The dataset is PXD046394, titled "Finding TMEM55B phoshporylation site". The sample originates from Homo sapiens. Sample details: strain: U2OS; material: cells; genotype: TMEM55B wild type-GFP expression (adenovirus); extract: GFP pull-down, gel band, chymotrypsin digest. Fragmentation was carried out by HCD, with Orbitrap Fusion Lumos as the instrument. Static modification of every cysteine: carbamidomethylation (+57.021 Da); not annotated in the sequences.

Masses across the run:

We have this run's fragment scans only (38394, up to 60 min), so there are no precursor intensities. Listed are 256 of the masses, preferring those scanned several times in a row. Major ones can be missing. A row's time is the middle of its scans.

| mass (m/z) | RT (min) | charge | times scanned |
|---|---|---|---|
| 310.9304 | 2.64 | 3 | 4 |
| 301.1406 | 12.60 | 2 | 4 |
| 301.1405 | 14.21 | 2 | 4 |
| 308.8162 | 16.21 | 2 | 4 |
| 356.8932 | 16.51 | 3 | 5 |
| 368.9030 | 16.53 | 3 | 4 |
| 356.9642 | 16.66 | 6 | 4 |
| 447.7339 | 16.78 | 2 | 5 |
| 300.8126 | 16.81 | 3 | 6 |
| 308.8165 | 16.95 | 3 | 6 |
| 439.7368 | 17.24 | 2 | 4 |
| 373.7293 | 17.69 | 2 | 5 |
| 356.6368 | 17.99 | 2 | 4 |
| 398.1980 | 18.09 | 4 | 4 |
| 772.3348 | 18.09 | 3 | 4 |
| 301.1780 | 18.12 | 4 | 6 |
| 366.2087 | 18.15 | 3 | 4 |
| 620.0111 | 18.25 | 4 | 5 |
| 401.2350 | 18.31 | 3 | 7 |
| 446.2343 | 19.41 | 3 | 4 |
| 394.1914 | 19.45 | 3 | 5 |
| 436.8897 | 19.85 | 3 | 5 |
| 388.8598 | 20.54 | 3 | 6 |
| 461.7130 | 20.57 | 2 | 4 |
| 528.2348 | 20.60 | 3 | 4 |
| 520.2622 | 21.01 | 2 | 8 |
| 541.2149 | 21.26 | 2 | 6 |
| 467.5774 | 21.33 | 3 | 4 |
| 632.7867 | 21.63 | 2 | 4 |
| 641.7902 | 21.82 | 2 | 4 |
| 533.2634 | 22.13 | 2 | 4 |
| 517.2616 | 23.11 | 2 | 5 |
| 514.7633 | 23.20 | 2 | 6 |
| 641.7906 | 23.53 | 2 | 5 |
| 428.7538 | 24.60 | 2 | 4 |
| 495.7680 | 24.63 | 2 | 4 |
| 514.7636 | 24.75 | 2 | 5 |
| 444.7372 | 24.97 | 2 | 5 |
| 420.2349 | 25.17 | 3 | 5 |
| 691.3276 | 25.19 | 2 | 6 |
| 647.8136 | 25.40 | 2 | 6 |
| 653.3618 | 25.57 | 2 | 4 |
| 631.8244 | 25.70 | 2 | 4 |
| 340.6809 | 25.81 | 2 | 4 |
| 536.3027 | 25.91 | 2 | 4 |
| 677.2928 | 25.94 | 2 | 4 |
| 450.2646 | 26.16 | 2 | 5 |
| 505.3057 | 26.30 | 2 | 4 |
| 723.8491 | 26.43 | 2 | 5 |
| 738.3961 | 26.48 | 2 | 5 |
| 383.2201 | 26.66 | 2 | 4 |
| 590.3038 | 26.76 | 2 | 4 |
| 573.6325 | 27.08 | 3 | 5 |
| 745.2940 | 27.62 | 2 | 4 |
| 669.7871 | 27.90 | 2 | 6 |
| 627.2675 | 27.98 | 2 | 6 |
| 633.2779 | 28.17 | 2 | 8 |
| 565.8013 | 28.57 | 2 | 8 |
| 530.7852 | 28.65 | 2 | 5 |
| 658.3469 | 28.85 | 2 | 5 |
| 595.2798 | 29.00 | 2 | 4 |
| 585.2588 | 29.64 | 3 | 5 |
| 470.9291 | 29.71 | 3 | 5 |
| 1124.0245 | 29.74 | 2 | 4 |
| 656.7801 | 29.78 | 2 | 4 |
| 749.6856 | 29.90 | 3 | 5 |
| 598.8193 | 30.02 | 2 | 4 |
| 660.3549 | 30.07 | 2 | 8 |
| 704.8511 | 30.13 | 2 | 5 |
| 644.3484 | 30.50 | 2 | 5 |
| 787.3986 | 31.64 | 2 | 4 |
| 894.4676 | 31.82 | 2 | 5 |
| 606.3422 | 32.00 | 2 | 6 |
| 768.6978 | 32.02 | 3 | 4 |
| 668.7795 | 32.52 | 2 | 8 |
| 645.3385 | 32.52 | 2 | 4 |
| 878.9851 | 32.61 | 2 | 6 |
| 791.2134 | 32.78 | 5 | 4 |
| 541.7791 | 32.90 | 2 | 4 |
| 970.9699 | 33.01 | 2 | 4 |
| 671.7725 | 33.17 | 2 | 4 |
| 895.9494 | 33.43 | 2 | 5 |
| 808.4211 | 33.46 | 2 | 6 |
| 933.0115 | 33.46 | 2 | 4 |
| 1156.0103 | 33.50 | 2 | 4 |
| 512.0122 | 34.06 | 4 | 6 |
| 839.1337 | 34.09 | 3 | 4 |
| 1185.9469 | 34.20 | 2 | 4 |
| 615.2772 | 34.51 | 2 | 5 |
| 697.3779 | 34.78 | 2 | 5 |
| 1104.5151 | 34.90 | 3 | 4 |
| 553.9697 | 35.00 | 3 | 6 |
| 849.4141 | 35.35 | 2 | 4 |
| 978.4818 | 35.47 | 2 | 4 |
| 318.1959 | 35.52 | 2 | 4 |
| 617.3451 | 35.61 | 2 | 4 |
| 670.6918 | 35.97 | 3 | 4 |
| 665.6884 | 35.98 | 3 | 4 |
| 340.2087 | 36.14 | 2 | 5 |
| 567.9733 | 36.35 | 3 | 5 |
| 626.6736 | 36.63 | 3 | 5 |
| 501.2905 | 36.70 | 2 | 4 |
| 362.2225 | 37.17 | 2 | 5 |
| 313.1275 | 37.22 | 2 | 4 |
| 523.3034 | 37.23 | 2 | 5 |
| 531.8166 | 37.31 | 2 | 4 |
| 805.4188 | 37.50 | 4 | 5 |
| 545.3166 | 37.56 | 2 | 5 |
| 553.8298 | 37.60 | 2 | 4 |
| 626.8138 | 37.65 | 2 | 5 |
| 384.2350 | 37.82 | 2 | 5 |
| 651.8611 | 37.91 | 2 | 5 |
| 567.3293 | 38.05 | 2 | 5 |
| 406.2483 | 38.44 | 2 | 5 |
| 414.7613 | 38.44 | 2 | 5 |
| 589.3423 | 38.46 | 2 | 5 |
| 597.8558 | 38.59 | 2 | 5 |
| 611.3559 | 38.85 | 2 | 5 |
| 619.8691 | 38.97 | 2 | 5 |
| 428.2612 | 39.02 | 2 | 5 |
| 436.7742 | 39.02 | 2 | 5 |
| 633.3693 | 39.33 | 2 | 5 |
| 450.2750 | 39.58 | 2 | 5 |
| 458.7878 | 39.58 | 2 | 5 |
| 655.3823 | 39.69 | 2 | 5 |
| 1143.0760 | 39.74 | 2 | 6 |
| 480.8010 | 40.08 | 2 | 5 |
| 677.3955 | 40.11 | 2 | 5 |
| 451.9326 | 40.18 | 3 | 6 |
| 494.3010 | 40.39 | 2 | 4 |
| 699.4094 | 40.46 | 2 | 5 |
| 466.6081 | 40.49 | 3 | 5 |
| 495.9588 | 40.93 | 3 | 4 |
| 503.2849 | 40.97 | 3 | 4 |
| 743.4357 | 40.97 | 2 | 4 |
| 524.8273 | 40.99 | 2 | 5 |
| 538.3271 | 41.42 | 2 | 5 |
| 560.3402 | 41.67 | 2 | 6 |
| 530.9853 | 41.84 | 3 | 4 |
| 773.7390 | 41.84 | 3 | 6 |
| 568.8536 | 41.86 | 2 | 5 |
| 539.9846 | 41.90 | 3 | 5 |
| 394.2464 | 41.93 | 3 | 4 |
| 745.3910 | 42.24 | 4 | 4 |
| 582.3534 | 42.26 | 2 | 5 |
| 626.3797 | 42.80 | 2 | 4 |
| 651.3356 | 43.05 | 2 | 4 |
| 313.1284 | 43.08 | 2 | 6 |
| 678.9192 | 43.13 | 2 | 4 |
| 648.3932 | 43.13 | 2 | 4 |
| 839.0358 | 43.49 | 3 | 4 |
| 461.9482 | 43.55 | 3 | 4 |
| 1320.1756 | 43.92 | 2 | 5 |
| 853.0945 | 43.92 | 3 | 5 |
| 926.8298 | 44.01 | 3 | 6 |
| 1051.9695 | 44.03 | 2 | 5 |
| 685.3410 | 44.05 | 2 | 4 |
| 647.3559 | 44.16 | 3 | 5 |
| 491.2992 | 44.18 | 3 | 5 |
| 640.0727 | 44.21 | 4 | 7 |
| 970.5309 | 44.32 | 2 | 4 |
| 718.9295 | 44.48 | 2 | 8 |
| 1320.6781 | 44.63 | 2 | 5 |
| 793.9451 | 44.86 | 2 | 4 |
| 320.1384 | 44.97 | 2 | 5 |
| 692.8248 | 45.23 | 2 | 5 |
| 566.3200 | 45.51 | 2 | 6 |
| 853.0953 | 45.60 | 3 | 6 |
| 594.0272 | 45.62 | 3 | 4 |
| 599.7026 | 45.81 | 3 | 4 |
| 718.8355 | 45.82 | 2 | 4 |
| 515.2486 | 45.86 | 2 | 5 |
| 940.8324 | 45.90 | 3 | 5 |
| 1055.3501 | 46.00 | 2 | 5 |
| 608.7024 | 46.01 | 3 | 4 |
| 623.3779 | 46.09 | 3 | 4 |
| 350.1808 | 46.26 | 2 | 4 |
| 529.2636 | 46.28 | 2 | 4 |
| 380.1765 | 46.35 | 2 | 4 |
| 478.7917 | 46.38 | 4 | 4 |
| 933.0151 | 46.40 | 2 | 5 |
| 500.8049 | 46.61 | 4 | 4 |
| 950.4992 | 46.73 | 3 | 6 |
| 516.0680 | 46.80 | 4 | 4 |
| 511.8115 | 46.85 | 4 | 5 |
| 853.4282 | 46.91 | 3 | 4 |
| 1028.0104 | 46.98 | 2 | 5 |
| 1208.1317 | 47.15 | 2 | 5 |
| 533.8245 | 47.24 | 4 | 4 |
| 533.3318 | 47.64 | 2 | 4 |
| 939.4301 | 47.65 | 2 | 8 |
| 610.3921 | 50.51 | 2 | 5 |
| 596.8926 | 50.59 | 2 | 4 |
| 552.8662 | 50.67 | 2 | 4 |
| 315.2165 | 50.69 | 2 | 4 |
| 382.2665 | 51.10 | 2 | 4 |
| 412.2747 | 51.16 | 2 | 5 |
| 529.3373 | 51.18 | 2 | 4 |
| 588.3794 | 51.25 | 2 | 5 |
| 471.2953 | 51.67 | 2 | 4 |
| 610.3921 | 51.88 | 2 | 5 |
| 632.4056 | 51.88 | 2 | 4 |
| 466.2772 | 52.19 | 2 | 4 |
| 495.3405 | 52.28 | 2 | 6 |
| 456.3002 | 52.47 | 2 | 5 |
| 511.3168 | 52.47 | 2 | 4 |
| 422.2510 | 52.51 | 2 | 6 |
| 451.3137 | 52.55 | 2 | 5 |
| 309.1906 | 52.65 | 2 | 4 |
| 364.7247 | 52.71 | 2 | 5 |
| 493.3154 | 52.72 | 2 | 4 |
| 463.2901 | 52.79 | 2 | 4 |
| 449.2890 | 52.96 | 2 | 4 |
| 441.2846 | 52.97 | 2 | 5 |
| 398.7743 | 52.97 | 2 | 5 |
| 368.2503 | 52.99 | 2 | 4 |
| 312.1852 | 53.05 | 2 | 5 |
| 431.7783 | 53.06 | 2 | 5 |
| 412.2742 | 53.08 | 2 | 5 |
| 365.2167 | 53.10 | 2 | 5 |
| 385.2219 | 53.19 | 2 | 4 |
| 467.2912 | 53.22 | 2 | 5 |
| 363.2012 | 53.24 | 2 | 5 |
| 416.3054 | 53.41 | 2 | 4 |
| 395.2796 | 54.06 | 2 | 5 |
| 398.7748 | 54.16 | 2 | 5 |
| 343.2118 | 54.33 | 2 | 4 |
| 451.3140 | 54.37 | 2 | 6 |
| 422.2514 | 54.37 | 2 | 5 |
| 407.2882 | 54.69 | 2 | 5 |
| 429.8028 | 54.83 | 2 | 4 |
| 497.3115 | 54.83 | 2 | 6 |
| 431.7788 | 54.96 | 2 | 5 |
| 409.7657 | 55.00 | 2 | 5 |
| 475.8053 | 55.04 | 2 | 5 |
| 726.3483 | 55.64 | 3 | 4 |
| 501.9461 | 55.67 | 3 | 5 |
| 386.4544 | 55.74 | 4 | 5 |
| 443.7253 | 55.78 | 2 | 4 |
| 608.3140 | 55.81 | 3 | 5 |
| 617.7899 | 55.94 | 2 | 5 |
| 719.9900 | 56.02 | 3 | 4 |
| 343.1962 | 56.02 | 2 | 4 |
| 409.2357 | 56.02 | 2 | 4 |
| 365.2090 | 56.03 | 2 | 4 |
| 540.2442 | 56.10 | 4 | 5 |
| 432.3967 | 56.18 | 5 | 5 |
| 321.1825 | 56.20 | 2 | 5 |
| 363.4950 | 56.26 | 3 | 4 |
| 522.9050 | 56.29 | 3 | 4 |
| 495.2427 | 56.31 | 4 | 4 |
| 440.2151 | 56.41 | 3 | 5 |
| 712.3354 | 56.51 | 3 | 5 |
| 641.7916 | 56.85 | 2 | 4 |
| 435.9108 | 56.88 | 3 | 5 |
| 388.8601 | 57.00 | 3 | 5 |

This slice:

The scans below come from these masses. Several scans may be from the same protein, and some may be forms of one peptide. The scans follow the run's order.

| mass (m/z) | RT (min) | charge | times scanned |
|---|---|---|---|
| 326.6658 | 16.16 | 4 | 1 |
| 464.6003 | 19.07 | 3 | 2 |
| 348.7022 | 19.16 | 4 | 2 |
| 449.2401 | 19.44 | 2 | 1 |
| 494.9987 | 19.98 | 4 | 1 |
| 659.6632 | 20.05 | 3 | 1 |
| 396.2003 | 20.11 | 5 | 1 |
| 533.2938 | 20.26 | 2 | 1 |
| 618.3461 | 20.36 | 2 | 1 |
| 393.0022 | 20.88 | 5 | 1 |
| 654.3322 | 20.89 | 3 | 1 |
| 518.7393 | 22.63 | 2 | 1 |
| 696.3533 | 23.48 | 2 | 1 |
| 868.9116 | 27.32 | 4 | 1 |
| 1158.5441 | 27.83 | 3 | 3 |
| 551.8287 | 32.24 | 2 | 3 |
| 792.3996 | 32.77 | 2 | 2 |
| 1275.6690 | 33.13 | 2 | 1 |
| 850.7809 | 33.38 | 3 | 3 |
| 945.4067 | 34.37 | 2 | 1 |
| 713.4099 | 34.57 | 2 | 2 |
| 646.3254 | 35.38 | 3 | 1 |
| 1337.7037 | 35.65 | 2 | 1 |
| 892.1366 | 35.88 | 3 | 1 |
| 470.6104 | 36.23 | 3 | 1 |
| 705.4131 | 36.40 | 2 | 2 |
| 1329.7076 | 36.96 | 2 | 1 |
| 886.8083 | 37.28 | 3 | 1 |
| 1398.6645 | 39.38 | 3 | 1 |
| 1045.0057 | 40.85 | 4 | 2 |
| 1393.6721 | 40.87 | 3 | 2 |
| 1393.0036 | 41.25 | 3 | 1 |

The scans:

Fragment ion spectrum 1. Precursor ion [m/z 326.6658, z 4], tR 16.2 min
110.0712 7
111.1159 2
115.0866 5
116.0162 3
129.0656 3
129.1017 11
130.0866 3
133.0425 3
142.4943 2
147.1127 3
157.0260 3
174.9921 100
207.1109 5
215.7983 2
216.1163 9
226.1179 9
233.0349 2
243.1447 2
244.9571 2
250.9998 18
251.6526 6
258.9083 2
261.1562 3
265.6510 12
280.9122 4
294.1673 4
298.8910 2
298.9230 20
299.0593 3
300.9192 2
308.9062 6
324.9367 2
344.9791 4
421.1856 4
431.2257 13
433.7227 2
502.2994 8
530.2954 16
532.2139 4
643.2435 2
Peaks accounted for:
147.1127 y1
261.1562 y2
421.1856 y3
294.1673 b2
431.2257 b3
216.1163 b3^2
530.2954 b4
265.6510 b4^2
129.1017 y1-H2O
130.0866 y1-NH3
243.1447 y2-H2O
532.2139 y4-NH3
207.1109 b3-H2O^2
433.7227 b7-NH3^2
502.2994 a4
110.0712 H immonium
133.0425 C(cam) immonium
Best hit: RHHVPQQCNK 0.99

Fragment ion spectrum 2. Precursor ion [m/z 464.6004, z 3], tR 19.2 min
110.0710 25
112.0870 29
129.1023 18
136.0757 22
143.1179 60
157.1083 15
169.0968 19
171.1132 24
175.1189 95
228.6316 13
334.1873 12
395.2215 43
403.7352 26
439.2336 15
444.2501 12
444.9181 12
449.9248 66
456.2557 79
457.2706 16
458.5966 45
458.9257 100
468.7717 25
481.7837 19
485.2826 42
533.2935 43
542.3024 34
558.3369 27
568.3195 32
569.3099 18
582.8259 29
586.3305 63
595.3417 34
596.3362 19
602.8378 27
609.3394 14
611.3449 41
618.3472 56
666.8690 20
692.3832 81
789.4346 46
Peaks accounted for:
175.1189 y1
456.2557 y4
228.6316 y4^2
403.7352 y7^2
533.2935 y10^2
582.8259 y11^2
618.3472 y12^2
485.2826 b5
586.3305 b6
468.7717 b9^2
609.3394 b12^2
157.1083 y1-H2O
439.2336 y4-NH3
692.3832 y6-NH3
789.4346 y7-NH3
395.2215 y7-NH3^2
568.3195 b6-H2O
558.3369 a6
458.5966 prec-H2O^3
458.9257 prec-NH3^3
143.1179 AV-CO internal
171.1132 AV internal
112.0870 R-NH3 immonium
Best hit: RAVSATPPRPPSR 0.99

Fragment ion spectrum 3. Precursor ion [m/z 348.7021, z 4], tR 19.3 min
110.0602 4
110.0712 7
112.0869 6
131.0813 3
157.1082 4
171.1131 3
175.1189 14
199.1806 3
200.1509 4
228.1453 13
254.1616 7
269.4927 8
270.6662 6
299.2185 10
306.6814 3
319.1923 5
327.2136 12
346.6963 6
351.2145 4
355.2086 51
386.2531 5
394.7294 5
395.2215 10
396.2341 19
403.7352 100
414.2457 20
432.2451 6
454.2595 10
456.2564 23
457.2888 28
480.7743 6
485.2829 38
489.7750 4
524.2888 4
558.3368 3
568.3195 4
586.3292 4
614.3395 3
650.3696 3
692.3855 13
Same neutral mass as scan 2, at another charge and at about the same time. Recurring here: that scan's b5, b6, y1, y4 and y7^2.
Peaks accounted for:
175.1189 y1
456.2564 y4
306.6814 y5^2
355.2086 y6^2
403.7352 y7^2
269.4927 y7^3
454.2595 y8^2
489.7750 y9^2
228.1453 b2
327.2136 b3
414.2457 b4
485.2829 b5
586.3292 b6
157.1082 y1-H2O
692.3855 y6-NH3
346.6963 y6-NH3^2
394.7294 y7-H2O^2
395.2215 y7-NH3^2
480.7743 y9-H2O^2
524.2888 y10-H2O^2
396.2341 b4-H2O
568.3195 b6-H2O
200.1509 a2
299.2185 a3
386.2531 a4
457.2888 a5
558.3368 a6
171.1131 AV internal
254.1616 PR internal
351.2145 PPR internal
112.0869 R-NH3 immonium
Best hit: RAVSATPPRPPSR 0.99

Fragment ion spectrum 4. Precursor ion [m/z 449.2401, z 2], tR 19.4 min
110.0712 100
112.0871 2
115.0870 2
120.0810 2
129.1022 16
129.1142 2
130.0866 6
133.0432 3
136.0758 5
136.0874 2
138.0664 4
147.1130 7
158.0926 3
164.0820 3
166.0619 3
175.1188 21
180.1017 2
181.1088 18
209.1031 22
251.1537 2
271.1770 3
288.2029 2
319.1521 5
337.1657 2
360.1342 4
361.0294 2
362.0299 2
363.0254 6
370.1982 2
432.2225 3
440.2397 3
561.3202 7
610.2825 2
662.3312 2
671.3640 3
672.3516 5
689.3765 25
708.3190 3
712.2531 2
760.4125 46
Peaks accounted for:
175.1188 y1
288.2029 y2
561.3202 y4
689.3765 y5
760.4125 y6
209.1031 b2
337.1657 b3
610.2825 b5
158.0926 y1-NH3
271.1770 y2-NH3
672.3516 y5-NH3
319.1521 b3-H2O
181.1088 a2
360.1342 AQC internal
110.0712 H immonium
112.0871 R-NH3 immonium
129.1142 R immonium
133.0432 C(cam) immonium
Best hit: HAQCLLR 0.99

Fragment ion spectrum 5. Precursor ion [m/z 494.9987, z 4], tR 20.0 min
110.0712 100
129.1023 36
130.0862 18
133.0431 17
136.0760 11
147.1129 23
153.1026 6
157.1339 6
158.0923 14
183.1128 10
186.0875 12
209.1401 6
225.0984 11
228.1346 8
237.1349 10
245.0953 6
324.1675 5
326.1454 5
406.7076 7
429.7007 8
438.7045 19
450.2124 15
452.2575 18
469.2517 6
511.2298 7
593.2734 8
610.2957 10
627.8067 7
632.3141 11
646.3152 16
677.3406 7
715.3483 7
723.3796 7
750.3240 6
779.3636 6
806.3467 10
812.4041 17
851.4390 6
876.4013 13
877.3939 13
Peaks accounted for:
147.1129 y1
469.2517 y5
632.3141 y6
876.4013 y8
438.7045 y8^2
627.8067 y11^2
677.3406 y12^2
228.1346 b2
723.3796 b7
129.1023 y1-H2O
130.0862 y1-NH3
324.1675 y3-NH3
715.3483 y7-CH4SO
812.4041 y8-CH4SO
406.7076 y8-CH4SO^2
158.0923 NA-CO internal
186.0875 NA internal
209.1401 HV-CO internal
225.0984 SH internal
237.1349 HV internal
245.0953 PM(ox) internal
326.1454 TSH internal
110.0712 H immonium
136.0760 Y immonium
Best hit: INATSHVIQHPM(ox)YGAGHK 0.90

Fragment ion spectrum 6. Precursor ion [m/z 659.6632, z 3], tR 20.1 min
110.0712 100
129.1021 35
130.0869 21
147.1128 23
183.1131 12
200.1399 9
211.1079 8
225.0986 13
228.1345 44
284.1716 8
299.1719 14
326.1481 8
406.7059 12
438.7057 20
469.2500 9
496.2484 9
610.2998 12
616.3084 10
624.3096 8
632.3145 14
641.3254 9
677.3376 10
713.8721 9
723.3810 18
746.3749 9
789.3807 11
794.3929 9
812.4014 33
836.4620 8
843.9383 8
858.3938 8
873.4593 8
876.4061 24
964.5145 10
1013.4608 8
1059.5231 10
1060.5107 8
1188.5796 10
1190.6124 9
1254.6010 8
Same neutral mass as scan 5, in a different charge state and at about the same time. Shared peaks include scan 5's b2, b7, y1, y5, y6, y8, y8^2 and y12^2.
Peaks accounted for:
147.1128 y1
284.1716 y2
469.2500 y5
632.3145 y6
876.4061 y8
438.7057 y8^2
1013.4608 y9
1254.6010 y11
677.3376 y12^2
789.3807 y14^2
228.1345 b2
299.1719 b3
624.3096 b6
723.3810 b7
836.4620 b8
964.5145 b9
129.1021 y1-H2O
130.0869 y1-NH3
812.4014 y8-CH4SO
406.7059 y8-CH4SO^2
1190.6124 y11-CH4SO
211.1079 b2-NH3
200.1399 a2
225.0986 SH internal
326.1481 TSH internal
110.0712 H immonium
Best hit: INATSHVIQHPM(ox)YGAGHK 0.99

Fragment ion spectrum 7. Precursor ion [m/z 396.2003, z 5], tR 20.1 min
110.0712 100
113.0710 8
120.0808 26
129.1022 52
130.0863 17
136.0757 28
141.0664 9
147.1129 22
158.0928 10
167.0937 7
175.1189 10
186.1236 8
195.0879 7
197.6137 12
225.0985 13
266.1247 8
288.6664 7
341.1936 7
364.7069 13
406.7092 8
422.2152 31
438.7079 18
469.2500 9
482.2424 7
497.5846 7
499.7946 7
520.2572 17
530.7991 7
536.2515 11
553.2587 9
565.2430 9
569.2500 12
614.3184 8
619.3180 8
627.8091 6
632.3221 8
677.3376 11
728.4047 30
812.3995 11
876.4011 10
Same neutral mass as scan 5, in a different charge state and at about the same time. Recurring here: scan 5's y1, y5, y6, y8, y8^2, y11^2 and y12^2.
Peaks accounted for:
147.1129 y1
341.1936 y3
469.2500 y5
632.3221 y6
876.4011 y8
438.7079 y8^2
627.8091 y11^2
677.3376 y12^2
497.5846 y13^3
129.1022 y1-H2O
130.0863 y1-NH3
406.7092 y8-CH4SO^2
266.1247 AGH internal
110.0712 H immonium
136.0757 Y immonium
Best hit: INATSHVIQHPM(ox)YGAGHK 0.90

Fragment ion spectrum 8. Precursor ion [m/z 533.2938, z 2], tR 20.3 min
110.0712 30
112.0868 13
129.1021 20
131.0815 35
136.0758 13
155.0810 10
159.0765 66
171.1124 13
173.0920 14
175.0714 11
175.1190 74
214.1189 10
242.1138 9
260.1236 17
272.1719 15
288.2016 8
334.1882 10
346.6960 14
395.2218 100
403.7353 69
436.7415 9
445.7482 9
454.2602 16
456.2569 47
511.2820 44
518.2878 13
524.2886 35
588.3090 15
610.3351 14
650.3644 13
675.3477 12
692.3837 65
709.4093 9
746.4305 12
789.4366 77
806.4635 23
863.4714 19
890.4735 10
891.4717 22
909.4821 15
Relative to scan 3, the neutral mass is about 326.21 Da lighter. Recurring here: that scan's y1, y4, y7^2 and y8^2. Shifted by that mass: that scan's b5 to 159.0765 (b2 here), b6 to 260.1236 (b3 here).
Peaks accounted for:
175.1190 y1
456.2569 y4
709.4093 y6
806.4635 y7
403.7353 y7^2
454.2602 y8^2
159.0765 b2
260.1236 b3
610.3351 b6
891.4717 b9
692.3837 y6-NH3
346.6960 y6-NH3^2
789.4366 y7-NH3
395.2218 y7-NH3^2
445.7482 y8-NH3^2
242.1138 b3-H2O
131.0815 a2
863.4714 a9
524.2886 prec-H2O^2
155.0810 AT-H2O internal
173.0920 AT internal
112.0868 R-NH3 immonium
Best hit: SATPPRPPSR 0.99

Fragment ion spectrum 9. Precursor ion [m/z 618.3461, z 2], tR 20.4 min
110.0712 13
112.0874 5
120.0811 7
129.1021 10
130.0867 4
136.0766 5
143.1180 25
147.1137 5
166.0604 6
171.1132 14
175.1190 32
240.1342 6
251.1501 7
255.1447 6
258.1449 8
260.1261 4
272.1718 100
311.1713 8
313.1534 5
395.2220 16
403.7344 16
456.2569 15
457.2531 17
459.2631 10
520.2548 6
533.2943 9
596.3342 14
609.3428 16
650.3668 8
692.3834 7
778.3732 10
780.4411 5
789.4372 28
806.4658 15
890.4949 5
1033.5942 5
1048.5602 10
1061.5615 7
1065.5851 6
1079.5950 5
Against scan 3, the neutral mass is about 156.10 Da lighter. Recurring here: that scan's y1, y4 and y7^2. Shifted by that mass: scan 3's b3 to 171.1132 (b2 here), b4 to 258.1449 (b3 here).
Peaks accounted for:
175.1190 y1
456.2569 y4
806.4658 y7
403.7344 y7^2
1065.5851 y10
533.2943 y10^2
171.1132 b2
258.1449 b3
780.4411 b8
692.3834 y6-NH3
789.4372 y7-NH3
395.2220 y7-NH3^2
890.4949 y8-NH3
1048.5602 y10-NH3
240.1342 b3-H2O
311.1713 b4-H2O
143.1180 a2
609.3428 prec-H2O^2
260.1261 SAT internal
112.0874 R-NH3 immonium
Best hit: AVSATPPRPPSR 0.90

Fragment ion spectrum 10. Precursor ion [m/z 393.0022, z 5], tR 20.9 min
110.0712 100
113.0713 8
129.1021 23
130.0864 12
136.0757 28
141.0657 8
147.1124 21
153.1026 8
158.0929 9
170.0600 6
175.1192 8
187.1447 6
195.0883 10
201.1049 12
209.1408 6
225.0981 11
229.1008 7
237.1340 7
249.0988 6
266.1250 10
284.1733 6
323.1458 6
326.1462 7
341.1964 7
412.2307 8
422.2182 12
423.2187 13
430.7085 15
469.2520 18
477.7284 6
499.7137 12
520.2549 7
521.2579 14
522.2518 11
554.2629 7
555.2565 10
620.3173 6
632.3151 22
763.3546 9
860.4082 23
Compared with scan 7, this peptide measures about 15.99 Da lighter. Shared peaks include that scan's y1, y3, y5 and y6. Moved by the same mass, divided by the ion's charge: scan 7's y8 to 860.4082, y8^2 to 430.7085.
Peaks accounted for:
147.1124 y1
284.1733 y2
341.1964 y3
412.2307 y4
469.2520 y5
632.3151 y6
763.3546 y7
860.4082 y8
430.7085 y8^2
521.2579 y14^3
129.1021 y1-H2O
130.0864 y1-NH3
195.0883 GH internal
201.1049 PM-CO internal
209.1408 HV-CO internal
225.0981 SH internal
229.1008 PM internal
237.1340 HV internal
266.1250 QH internal
323.1458 GAGH internal
326.1462 TSH internal
110.0712 H immonium
136.0757 Y immonium
Best hit: INATSHVIQHPMYGAGHK 0.99

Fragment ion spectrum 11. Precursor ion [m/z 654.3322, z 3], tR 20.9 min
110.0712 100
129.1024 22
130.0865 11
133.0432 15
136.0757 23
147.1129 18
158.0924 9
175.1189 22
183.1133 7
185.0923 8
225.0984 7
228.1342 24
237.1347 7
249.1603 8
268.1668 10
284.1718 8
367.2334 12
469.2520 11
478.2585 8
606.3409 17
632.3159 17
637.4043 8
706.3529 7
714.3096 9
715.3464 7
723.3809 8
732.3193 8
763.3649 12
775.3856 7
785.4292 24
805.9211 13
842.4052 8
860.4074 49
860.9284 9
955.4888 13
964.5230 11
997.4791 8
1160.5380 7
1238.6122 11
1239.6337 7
Same neutral mass as scan 10, in a different charge state and at about the same time. Shared peaks include scan 10's y1, y2, y5, y6, y7 and y8.
Peaks accounted for:
147.1129 y1
284.1718 y2
469.2520 y5
632.3159 y6
763.3649 y7
860.4074 y8
997.4791 y9
1238.6122 y11
228.1342 b2
723.3809 b7
964.5230 b9
775.3856 b14^2
129.1024 y1-H2O
130.0865 y1-NH3
706.3529 b7-NH3
225.0984 SH internal
237.1347 HV internal
110.0712 H immonium
136.0757 Y immonium
Best hit: INATSHVIQHPMYGAGHK 0.99

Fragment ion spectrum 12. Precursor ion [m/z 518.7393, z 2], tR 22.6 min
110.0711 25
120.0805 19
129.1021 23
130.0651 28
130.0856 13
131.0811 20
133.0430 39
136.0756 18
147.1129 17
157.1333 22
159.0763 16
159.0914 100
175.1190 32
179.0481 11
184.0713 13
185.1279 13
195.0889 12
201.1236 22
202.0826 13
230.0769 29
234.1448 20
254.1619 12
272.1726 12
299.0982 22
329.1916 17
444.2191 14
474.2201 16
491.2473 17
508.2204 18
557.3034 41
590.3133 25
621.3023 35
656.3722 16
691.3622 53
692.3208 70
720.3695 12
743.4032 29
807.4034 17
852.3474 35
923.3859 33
Peaks accounted for:
175.1190 y1
508.2204 y4
621.3023 y5
720.3695 y6
807.4034 y7
230.0769 b2
329.1916 y3-CH4SO
444.2191 y4-CH4SO
557.3034 y5-CH4SO
656.3722 y6-CH4SO
743.4032 y7-CH4SO
299.0982 b3-H2O
202.0826 a2
Best hit: NDSVLDM(ox)AR 0.99

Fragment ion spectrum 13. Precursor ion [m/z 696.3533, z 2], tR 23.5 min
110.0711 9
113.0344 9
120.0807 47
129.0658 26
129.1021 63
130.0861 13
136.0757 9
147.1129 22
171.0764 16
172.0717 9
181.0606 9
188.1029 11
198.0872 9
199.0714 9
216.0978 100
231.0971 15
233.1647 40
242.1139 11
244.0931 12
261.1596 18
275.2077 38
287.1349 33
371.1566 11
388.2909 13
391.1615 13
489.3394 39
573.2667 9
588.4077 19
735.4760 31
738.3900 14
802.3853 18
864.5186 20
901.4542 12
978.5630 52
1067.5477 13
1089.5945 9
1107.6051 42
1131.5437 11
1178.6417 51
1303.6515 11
Peaks accounted for:
147.1129 y1
802.3853 y7
901.4542 y8
1131.5437 y10
261.1596 b2
129.1021 y1-H2O
130.0861 y1-NH3
738.3900 y7-CH4SO
1067.5477 y10-CH4SO
233.1647 a2
110.0711 H immonium
120.0807 F immonium
Best hit: FLTEVGNSHIM(ox)K 0.90

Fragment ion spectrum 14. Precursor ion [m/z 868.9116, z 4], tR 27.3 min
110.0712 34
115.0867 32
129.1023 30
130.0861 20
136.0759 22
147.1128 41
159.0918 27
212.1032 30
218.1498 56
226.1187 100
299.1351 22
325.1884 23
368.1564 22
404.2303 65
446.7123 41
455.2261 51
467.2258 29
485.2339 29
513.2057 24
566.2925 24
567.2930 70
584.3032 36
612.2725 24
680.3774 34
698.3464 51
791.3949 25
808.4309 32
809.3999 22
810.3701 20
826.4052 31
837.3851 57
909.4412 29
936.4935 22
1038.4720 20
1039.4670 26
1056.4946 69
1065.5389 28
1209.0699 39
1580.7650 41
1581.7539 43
Peaks accounted for:
147.1128 y1
218.1498 y2
404.2303 y3
567.2930 y4
680.3774 y5
808.4309 y6
936.4935 y7
1065.5389 y8
1580.7650 y13
1209.0699 y21^2
485.2339 b5
584.3032 b6
698.3464 b7
826.4052 b8
1056.4946 b10
129.1023 y1-H2O
130.0861 y1-NH3
467.2258 b5-H2O
566.2925 b6-H2O
909.4412 b9-H2O
1039.4670 b10-NH3
212.1032 PN internal
226.1187 PQ internal
299.1351 PNS internal
325.1884 PQV internal
110.0712 H immonium
136.0759 Y immonium
159.0918 W immonium
Best hit: VPNSSVNQTEPQVSSSHNPTSTEEQQLYWAK 0.90; PVNSSVNQTEPQVSSSHNPTSTEEQQLYWAK 0.10
Two adjacent residues could be the other way round.

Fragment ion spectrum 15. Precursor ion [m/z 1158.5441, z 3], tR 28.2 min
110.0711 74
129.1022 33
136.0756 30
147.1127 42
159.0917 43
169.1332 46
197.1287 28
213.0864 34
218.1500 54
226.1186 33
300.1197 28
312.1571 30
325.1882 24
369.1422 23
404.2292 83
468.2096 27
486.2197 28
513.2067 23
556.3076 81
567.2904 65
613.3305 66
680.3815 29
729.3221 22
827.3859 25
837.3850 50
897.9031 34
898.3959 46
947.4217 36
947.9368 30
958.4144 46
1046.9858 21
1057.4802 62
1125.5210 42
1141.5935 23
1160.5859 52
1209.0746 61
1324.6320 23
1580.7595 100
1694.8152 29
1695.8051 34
Compared with scan 14, this peptide measures about 0.99 Da heavier. The peaks in common include that scan's y1, y2, y3, y4, y5, y13 and y21^2. Shifted by that mass: scan 14's b5 to 486.2197, b8 to 827.3859, b10 to 1057.4802.
Peaks accounted for:
147.1127 y1
218.1500 y2
404.2292 y3
567.2904 y4
680.3815 y5
1580.7595 y13
1694.8152 y14
1046.9858 y18^2
1209.0746 y21^2
1125.5210 y30^3
197.1287 b2
312.1571 b3
486.2197 b5
827.3859 b8
1057.4802 b10
129.1022 y1-H2O
468.2096 b5-H2O
169.1332 a2
213.0864 PN(deam) internal
226.1186 PQ internal
300.1197 PN(deam)S internal
325.1882 PQV internal
110.0711 H immonium
136.0756 Y immonium
159.0917 W immonium
1695.8051 y14+i
Best hit: VPN(deam)SSVNQTEPQVSSSHNPTSTEEQQLYWAK 0.90

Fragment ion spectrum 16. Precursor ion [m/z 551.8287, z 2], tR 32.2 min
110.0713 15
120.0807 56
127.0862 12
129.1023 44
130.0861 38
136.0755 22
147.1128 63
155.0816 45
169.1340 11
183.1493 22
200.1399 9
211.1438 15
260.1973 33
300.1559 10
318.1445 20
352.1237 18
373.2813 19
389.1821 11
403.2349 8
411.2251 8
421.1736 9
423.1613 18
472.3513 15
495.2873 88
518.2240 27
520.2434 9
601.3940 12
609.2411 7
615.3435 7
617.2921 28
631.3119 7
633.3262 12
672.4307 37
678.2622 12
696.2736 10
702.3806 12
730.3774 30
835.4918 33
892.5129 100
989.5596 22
Peaks accounted for:
147.1128 y1
260.1973 y2
373.2813 y3
472.3513 y4
601.3940 y5
672.4307 y6
835.4918 y7
892.5129 y8
989.5596 y9
495.2873 y9^2
211.1438 b2
631.3119 b6
730.3774 b7
129.1023 y1-H2O
130.0861 y1-NH3
183.1493 a2
702.3806 a7
127.0862 PG-CO internal
155.0816 PG internal
300.1559 AEV internal
318.1445 PGY internal
389.1821 PGYA internal
421.1736 GYAE internal
518.2240 PGYAE internal
617.2921 PGYAEV internal
136.0755 Y immonium
Best hit: LPGYAEVLLK 0.99

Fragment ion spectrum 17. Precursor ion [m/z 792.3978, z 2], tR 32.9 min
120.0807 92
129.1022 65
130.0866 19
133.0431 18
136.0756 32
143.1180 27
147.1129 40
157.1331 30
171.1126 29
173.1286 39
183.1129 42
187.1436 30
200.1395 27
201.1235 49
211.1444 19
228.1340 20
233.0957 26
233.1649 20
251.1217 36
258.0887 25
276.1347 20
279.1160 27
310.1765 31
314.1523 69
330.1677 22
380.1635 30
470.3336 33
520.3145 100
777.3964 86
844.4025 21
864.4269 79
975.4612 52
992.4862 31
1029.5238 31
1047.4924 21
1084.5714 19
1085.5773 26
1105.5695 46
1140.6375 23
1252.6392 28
Peaks accounted for:
147.1129 y1
310.1765 y2
520.3145 y4
777.3964 y6
864.4269 y7
992.4862 y8
1105.5695 y9
1252.6392 y10
201.1235 b2
129.1022 y1-H2O
130.0866 y1-NH3
975.4612 y8-NH3
183.1129 b2-H2O
314.1523 b3-H2O
173.1286 a2
211.1444 PL internal
233.0957 TM internal
251.1217 MF-CO internal
258.0887 PC internal
279.1160 MF internal
380.1635 TMF internal
120.0807 F immonium
133.0431 C(cam) immonium
136.0756 Y immonium
Best hit: VTMFLQSPCPLYK 0.99

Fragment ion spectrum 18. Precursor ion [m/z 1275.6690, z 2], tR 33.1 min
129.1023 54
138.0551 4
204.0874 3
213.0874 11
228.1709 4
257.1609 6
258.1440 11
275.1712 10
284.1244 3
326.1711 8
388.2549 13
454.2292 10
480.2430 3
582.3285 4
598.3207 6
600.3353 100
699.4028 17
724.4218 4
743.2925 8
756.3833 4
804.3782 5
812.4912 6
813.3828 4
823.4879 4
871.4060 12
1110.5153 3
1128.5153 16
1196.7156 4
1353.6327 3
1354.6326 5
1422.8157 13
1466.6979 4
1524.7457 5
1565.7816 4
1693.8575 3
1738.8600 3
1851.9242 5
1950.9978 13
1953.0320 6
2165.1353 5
Peaks accounted for:
275.1712 y2
388.2549 y3
600.3353 y5
699.4028 y6
812.4912 y7
1196.7156 y11
1422.8157 y13
1953.0320 y18
2165.1353 y20
258.1440 b3
598.3207 b6
756.3833 b8
871.4060 b9
1128.5153 b11
1354.6326 b13
1524.7457 b15
813.3828 b16^2
1738.8600 b17
1851.9242 b18
1950.9978 b19
129.1023 y1-H2O
257.1609 y2-H2O
582.3285 y5-H2O
1110.5153 b11-H2O
804.3782 b16-H2O^2
213.0874 PD internal
228.1709 VK internal
284.1244 PDA internal
326.1711 PDI internal
454.2292 PDIQ internal
Best hit: TGVKPDASDQEPEGLTLLVPDIQK 0.99

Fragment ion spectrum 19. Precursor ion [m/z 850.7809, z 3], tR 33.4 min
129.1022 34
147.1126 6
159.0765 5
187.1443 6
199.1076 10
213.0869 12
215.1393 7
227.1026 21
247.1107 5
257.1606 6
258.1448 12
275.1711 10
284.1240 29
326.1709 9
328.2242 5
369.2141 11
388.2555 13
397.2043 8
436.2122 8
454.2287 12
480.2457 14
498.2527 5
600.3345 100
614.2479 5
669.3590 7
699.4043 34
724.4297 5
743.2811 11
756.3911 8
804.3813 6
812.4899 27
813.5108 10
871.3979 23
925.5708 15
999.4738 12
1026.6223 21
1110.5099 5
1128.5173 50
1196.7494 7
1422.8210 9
Same neutral mass as scan 18, in a different charge state and at about the same time. Recurring here: that scan's b8, b11, y2, y3, y5, y6, y7 and y13.
Peaks accounted for:
147.1126 y1
275.1711 y2
388.2555 y3
600.3345 y5
699.4043 y6
812.4899 y7
925.5708 y8
1026.6223 y9
1422.8210 y13
159.0765 b2
258.1448 b3
669.3590 b7
756.3911 b8
436.2122 b9^2
999.4738 b10
1128.5173 b11
129.1022 y1-H2O
257.1606 y2-H2O
369.2141 b4-NH3
1110.5099 b11-H2O
804.3813 b16-H2O^2
187.1443 LT-CO internal
199.1076 EP-CO internal
213.0869 PD internal
215.1393 LT internal
227.1026 EP internal
284.1240 PDA internal
326.1709 PDI internal
328.2242 LTL internal
454.2287 PDIQ internal
498.2527 PEGLT internal
Best hit: TGVKPDASDQEPEGLTLLVPDIQK 0.99

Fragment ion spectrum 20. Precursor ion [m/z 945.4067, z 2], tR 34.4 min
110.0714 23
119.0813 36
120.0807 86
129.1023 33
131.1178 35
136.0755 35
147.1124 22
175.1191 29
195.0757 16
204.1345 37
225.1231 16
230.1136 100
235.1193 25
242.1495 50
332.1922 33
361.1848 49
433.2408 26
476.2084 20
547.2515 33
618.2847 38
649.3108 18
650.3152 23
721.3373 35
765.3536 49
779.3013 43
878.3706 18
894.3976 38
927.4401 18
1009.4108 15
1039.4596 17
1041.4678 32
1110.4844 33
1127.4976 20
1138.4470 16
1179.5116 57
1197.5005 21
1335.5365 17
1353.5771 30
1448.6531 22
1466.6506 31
Peaks accounted for:
147.1124 y1
204.1345 y2
779.3013 y7
878.3706 y8
1009.4108 y9
1138.4470 y10
242.1495 b2
129.1023 y1-H2O
225.1231 b2-NH3
120.0807 F immonium
Best hit: LQFDTFEMVSEDEDGK 0.90

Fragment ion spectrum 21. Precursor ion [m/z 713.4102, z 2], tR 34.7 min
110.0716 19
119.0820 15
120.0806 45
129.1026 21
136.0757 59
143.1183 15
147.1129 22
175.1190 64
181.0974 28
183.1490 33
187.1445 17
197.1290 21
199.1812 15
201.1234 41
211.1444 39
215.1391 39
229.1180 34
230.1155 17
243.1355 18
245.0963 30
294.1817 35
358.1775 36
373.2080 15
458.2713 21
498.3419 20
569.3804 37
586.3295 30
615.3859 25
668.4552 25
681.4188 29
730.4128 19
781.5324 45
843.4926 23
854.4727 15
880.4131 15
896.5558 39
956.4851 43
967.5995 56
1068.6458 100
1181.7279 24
Peaks accounted for:
175.1190 y1
498.3419 y4
569.3804 y5
668.4552 y6
781.5324 y7
896.5558 y8
967.5995 y9
1068.6458 y10
1181.7279 y11
245.0963 b2
358.1775 b3
181.0974 b2-CH4SO
294.1817 b3-CH4SO
681.4188 prec-CH4SO^2
Best hit: M(ox)PITADLVAPILR 0.99

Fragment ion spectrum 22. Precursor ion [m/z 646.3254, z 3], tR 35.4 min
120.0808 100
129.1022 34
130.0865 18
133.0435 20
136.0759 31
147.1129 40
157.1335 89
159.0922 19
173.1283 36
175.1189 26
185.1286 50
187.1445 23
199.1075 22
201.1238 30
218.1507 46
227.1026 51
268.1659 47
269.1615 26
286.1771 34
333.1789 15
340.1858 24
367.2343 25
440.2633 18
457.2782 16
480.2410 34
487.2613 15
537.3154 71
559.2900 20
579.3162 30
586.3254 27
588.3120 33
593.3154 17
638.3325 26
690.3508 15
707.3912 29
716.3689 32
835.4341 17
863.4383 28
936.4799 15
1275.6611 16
Peaks accounted for:
175.1189 y1
487.2613 y4
588.3120 y5
716.3689 y6
863.4383 y7
559.2900 b5
268.1659 b3-CH4SO
120.0808 F immonium
133.0435 C(cam) immonium
Best hit: LM(ox)AQVLCELFQTSPQR 0.90

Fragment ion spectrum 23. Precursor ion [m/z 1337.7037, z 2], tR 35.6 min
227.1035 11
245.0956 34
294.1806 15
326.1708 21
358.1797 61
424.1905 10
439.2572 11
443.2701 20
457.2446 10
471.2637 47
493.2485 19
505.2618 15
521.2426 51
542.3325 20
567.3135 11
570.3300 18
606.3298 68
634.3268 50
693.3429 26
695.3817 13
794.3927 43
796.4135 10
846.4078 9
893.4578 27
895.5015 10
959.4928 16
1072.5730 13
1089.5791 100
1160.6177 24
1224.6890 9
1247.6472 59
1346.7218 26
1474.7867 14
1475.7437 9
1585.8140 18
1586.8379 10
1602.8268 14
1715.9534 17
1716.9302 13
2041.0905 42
Peaks accounted for:
505.2618 y4
693.3429 y6
794.3927 y7
893.4578 y8
1089.5791 y10
1160.6177 y11
1247.6472 y12
1346.7218 y13
1474.7867 y14
1602.8268 y15
2041.0905 y19
358.1797 b3
471.2637 b4
634.3268 b5
959.4928 b8
1072.5730 b9
1585.8140 b14
294.1806 b3-CH4SO
570.3300 b5-CH4SO
443.2701 a4
606.3298 a5
227.1035 PE internal
245.0956 PM(ox) internal
326.1708 PEV internal
424.1905 M(ox)LY internal
439.2572 PEVI internal
521.2426 PM(ox)LY internal
567.3135 PEVIQ internal
Best hit: LPM(ox)LYPEVIQQVSAPVVTSTTQEK 0.99

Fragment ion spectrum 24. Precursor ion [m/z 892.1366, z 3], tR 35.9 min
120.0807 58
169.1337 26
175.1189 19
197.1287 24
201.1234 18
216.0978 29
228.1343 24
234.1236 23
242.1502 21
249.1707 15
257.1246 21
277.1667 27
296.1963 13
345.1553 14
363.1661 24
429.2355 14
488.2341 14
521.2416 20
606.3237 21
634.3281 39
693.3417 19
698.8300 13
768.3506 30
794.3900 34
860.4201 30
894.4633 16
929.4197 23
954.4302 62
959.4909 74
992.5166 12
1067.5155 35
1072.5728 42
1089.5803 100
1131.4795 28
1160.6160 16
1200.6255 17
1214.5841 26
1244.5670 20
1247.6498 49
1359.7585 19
Same neutral mass as scan 23, at another charge and at about the same time. Shared peaks include scan 23's b5, b8, b9, y6, y7, y10, y11 and y12.
Peaks accounted for:
693.3417 y6
794.3900 y7
992.5166 y9
1089.5803 y10
1160.6160 y11
1247.6498 y12
634.3281 b5
860.4201 b7
959.4909 b8
1072.5728 b9
1200.6255 b10
488.2341 y4-NH3
296.1963 PVV internal
521.2416 PM(ox)LY internal
Best hit: LPM(ox)LYPEVIQQVSAPVVTSTTQEK 0.90

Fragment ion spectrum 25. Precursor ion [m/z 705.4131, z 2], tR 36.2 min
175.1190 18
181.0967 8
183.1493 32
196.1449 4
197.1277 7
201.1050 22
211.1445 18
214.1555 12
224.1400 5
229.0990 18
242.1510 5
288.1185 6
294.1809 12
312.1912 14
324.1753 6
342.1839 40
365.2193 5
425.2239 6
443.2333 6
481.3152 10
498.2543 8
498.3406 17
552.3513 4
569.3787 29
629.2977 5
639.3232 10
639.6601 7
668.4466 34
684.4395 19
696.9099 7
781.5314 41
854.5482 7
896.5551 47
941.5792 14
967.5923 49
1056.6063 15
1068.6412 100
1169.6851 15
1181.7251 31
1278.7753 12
Relative to scan 21, the neutral mass is about 15.99 Da lighter. Shared peaks include scan 21's y4, y5, y6, y7, y8, y9, y10 and y11. Moved by the same mass: that scan's b2 to 229.0990, b3 to 342.1839.
Peaks accounted for:
175.1190 y1
498.3406 y4
569.3787 y5
668.4466 y6
781.5314 y7
896.5551 y8
967.5923 y9
1068.6412 y10
1181.7251 y11
1278.7753 y12
229.0990 b2
342.1839 b3
443.2333 b4
629.2977 b6
481.3152 y4-NH3
552.3513 y5-NH3
324.1753 b3-H2O
425.2239 b4-H2O
201.1050 a2
183.1493 PI-CO internal
211.1445 PI internal
288.1185 TAD internal
294.1809 PIT-H2O internal
312.1912 PIT internal
498.2543 PITAD internal
Best hit: MPITADLVAPILR 0.99
Likely also present: QLLDSGLPSLLVR [z=2] - b2 242.1510, y6 684.4395, y8 854.5482, y9 941.5792, y10 1056.6063, y11 1169.6851

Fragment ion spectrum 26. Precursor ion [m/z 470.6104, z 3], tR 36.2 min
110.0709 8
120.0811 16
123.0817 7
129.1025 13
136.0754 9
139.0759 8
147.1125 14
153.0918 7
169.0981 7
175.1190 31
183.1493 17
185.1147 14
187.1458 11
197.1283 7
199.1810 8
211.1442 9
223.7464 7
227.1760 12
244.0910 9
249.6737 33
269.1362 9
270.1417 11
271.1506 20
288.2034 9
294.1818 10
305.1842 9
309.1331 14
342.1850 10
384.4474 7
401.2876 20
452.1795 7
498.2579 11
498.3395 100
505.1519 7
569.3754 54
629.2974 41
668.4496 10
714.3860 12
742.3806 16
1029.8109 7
The same neutral mass as scan 25, in a different charge state and at about the same time. Recurring here: that scan's b3, b6, y1, y4, y5 and y6.
Peaks accounted for:
175.1190 y1
288.2034 y2
401.2876 y3
498.3395 y4
249.6737 y4^2
569.3754 y5
668.4496 y6
342.1850 b3
629.2974 b6
742.3806 b7
714.3860 a7
169.0981 AP internal
183.1493 PI-CO internal
199.1810 IL-CO internal
211.1442 PI internal
227.1760 IL internal
498.2579 PITAD internal
Best hit: MPITADLVAPILR 0.99

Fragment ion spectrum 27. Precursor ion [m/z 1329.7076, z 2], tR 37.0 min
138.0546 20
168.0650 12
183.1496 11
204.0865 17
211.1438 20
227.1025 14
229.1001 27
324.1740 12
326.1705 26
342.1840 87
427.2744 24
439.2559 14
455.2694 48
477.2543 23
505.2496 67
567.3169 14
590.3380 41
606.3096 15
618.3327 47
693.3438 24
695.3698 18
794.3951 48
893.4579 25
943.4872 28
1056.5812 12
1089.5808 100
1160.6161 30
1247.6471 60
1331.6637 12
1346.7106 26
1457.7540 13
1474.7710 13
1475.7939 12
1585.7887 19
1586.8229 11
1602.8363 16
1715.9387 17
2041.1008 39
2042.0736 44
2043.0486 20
Compared with scan 24, the neutral mass is about 15.99 Da lighter. Recurring here: that scan's y6, y7, y10, y11 and y12. Moved by the same mass: scan 24's b5 to 618.3327, b8 to 943.4872, b9 to 1056.5812.
Peaks accounted for:
606.3096 y5
693.3438 y6
794.3951 y7
893.4579 y8
1089.5808 y10
1160.6161 y11
1247.6471 y12
1346.7106 y13
1474.7710 y14
1602.8363 y15
1715.9387 y16
2041.1008 y19
211.1438 b2
342.1840 b3
455.2694 b4
618.3327 b5
943.4872 b8
1056.5812 b9
1457.7540 y14-NH3
1585.7887 y15-NH3
324.1740 b3-H2O
183.1496 a2
427.2744 a4
590.3380 a5
227.1025 PE internal
229.1001 PM internal
326.1705 PEV internal
439.2559 PEVI internal
505.2496 PMLY internal
567.3169 PEVIQ internal
695.3698 PEVIQQ internal
Best hit: LPMLYPEVIQQVSAPVVTSTTQEK 0.99

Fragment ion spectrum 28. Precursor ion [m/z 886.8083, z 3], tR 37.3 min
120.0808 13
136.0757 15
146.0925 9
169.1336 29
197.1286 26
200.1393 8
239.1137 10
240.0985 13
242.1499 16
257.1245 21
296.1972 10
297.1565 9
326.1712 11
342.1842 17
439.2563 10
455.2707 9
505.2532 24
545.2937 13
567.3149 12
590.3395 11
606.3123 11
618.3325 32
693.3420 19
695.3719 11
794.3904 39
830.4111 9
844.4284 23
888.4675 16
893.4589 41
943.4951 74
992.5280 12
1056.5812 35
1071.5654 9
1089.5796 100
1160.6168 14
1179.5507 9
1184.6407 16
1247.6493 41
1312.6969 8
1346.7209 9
The same neutral mass as scan 27, at another charge and at about the same time. Shared peaks include that scan's y5, y6, y7, y8, y10, y11, y12 and y13.
Peaks accounted for:
606.3123 y5
693.3420 y6
794.3904 y7
893.4589 y8
992.5280 y9
1089.5796 y10
545.2937 y10^2
1160.6168 y11
1247.6493 y12
1346.7209 y13
342.1842 b3
455.2707 b4
618.3325 b5
844.4284 b7
943.4951 b8
1056.5812 b9
1184.6407 b10
1312.6969 b11
1071.5654 y10-H2O
590.3395 a5
169.1336 PV-CO internal
197.1286 PV internal
242.1499 IQ internal
257.1245 QQ internal
296.1972 PVV internal
326.1712 PEV internal
439.2563 PEVI internal
567.3149 PEVIQ internal
695.3719 PEVIQQ internal
136.0757 Y immonium
Best hit: LPMLYPEVIQQVSAPVVTSTTQEK 0.99

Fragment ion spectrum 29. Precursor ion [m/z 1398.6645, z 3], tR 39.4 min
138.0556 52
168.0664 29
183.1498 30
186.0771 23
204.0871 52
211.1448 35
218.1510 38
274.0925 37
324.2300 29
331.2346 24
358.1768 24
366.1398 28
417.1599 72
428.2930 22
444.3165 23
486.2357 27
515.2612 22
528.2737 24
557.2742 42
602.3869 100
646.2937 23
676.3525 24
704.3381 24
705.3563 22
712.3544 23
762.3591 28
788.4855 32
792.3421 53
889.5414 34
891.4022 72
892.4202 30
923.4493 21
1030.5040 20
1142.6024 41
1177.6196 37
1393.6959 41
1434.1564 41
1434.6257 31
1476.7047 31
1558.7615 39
Peaks accounted for:
218.1510 y2
331.2346 y3
444.3165 y4
602.3869 y6
788.4855 y8
889.5414 y9
1177.6196 y11
1393.6959 y13
792.3421 b8
891.4022 b9
324.2300 PLL internal
Best hit: AIASCAAM(ox)VPLLLPLSTEN(deam)GEEEEEQSECQTSVGTLLAK with an M+1 precursor 0.85; anything else 0.15

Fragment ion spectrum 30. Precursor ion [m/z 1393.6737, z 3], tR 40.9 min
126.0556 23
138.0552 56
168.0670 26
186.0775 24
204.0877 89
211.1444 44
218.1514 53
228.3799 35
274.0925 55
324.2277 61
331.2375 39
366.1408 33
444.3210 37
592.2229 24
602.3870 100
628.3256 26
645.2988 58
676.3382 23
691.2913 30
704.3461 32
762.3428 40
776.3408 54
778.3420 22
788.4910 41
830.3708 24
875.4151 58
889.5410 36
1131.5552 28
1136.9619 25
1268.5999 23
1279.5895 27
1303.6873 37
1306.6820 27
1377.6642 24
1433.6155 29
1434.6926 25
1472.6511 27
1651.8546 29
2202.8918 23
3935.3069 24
Peaks accounted for:
218.1514 y2
331.2375 y3
444.3210 y4
602.3870 y6
788.4910 y8
889.5410 y9
1306.6820 y12
645.2988 b7
776.3408 b8
875.4151 b9
324.2277 PLL internal
Best hit: AIASCAAMVPLLLPLSTENGEEEEEQSECQTSVGTLLAK with an M+3 precursor 0.60; AIASCAAMVPLLLPLSTEN(deam)GEEEEEQSECQTSVGTLLAK with an M+2 precursor 0.25; anything else 0.15
The 1 Da shift has two readings: isotope or deamidation.

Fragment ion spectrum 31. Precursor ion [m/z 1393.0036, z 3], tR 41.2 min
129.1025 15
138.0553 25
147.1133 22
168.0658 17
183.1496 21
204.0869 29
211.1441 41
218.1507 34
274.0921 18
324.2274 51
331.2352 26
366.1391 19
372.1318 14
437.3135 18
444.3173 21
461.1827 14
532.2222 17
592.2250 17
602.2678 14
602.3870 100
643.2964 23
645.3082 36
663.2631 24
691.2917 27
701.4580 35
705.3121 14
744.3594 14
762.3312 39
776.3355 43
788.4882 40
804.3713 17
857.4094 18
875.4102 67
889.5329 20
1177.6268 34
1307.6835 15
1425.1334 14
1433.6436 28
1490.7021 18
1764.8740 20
Peaks accounted for:
147.1133 y1
218.1507 y2
331.2352 y3
444.3173 y4
602.3870 y6
701.4580 y7
788.4882 y8
889.5329 y9
1177.6268 y11
1433.6436 y26^2
645.3082 b7
776.3355 b8
875.4102 b9
129.1025 y1-H2O
1425.1334 y26-NH3^2
857.4094 b9-H2O
183.1496 PL-CO internal
211.1441 PL internal
324.2274 PLL internal
437.3135 PLLL internal
643.2964 PLSTEN(deam) internal
Best hit: AIASCAAMVPLLLPLSTEN(deam)GEEEEEQSECQTSVGTLLAK 0.80; anything else 0.20

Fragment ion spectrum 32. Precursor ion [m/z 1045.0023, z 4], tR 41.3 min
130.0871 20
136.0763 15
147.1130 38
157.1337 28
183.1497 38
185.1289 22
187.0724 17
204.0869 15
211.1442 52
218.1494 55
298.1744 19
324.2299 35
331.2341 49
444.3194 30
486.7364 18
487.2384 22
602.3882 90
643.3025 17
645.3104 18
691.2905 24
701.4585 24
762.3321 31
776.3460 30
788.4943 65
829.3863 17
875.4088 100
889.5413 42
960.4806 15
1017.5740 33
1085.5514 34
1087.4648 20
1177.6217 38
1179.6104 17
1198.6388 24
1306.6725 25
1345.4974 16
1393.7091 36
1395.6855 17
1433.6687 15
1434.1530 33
Peaks accounted for:
147.1130 y1
218.1494 y2
331.2341 y3
444.3194 y4
602.3882 y6
701.4585 y7
788.4943 y8
889.5413 y9
1177.6217 y11
1306.6725 y12
1393.7091 y13
1433.6687 y26^2
185.1289 b2
645.3104 b7
776.3460 b8
875.4088 b9
1085.5514 b11
1198.6388 b12
130.0871 y1-NH3
157.1337 a2
183.1497 PL-CO internal
187.0724 GE internal
211.1442 PL internal
298.1744 PLS internal
324.2299 PLL internal
Best hit: AIASCAAMVPLLLPLSTEN(deam)GEEEEEQSECQTSVGTLLAK 0.85; anything else 0.15

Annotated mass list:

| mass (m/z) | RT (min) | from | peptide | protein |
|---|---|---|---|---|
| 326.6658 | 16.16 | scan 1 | RHHVPQQCNK | BIRC6 |
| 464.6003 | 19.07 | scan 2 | RAVSATPPRPPSR | BIRC6 |
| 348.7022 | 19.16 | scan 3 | RAVSATPPRPPSR | BIRC6 |
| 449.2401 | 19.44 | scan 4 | HAQCLLR | BIRC6 |
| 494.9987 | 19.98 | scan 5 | INATSHVIQHPM(ox)YGAGHK | BIRC6 |
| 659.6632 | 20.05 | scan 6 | INATSHVIQHPM(ox)YGAGHK | BIRC6 |
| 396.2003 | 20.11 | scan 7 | INATSHVIQHPM(ox)YGAGHK | BIRC6 |
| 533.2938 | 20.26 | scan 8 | SATPPRPPSR | BIRC6 |
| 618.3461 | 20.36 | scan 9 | AVSATPPRPPSR | BIRC6 |
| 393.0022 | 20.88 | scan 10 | INATSHVIQHPMYGAGHK | BIRC6 |
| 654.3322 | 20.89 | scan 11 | INATSHVIQHPMYGAGHK | BIRC6 |
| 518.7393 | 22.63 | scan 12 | NDSVLDM(ox)AR | BIRC6 |
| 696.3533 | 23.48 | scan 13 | FLTEVGNSHIM(ox)K | BIRC6 |
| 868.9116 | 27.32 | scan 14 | VPNSSVNQTEPQVSSSHNPTSTEEQQLYWAK | BIRC6 |
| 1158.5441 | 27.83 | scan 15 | VPN(deam)SSVNQTEPQVSSSHNPTSTEEQQLYWAK | BIRC6 |
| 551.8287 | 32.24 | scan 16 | LPGYAEVLLK | BIRC6 |
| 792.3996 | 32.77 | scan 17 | VTMFLQSPCPLYK | BIRC6 |
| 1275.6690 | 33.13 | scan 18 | TGVKPDASDQEPEGLTLLVPDIQK | BIRC6 |
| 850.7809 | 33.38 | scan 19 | TGVKPDASDQEPEGLTLLVPDIQK | BIRC6 |
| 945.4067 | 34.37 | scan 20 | LQFDTFEMVSEDEDGK | BIRC6 |
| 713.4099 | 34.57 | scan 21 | M(ox)PITADLVAPILR | BIRC6 |
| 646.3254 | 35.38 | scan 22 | LM(ox)AQVLCELFQTSPQR | BIRC6 |
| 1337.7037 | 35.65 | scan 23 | LPM(ox)LYPEVIQQVSAPVVTSTTQEK | BIRC6 |
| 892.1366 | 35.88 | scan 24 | LPM(ox)LYPEVIQQVSAPVVTSTTQEK | BIRC6 |
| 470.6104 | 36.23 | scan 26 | MPITADLVAPILR | BIRC6 |
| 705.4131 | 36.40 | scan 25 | MPITADLVAPILR | BIRC6 |
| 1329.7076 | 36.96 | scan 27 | LPMLYPEVIQQVSAPVVTSTTQEK | BIRC6 |
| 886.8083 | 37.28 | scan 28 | LPMLYPEVIQQVSAPVVTSTTQEK | BIRC6 |
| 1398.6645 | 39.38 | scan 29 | AIASCAAM(ox)VPLLLPLSTEN(deam)GEEEEEQSECQTSVGTLLAK with an M+1 precursor | BIRC6 |
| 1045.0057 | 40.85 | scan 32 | AIASCAAMVPLLLPLSTEN(deam)GEEEEEQSECQTSVGTLLAK | BIRC6 |
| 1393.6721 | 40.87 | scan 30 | AIASCAAMVPLLLPLSTENGEEEEEQSECQTSVGTLLAK with an M+3 precursor (uncertain) | BIRC6 |
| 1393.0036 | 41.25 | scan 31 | AIASCAAMVPLLLPLSTEN(deam)GEEEEEQSECQTSVGTLLAK (uncertain) | BIRC6, if the peptide is right |

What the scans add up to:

- Scans 1, 2, 3, 4, 5, 6, 7, 8, 9, 10, 11, 12, 13, 14, 15, 16, 17, 18, 19, 20, 21, 22, 23, 24, 25, 26, 27, 28, 29, 30 and 32: 17 peptides of Dual E2 ubiquitin-conjugating enzyme/E3 ubiquitin-protein ligase BIRC6 (BIRC6, Q9NR09). These scans cover residues 3666-3700, 3780-3795, 3822-3834, 3837-3854, 3926-3938, 4087-4110, 4167-4176, 4180-4186, 4261-4291, 4379-4387, 4401-4439, 4460-4483 and 4535-4550 of its 4857 residues. Scan 31 may belong here too.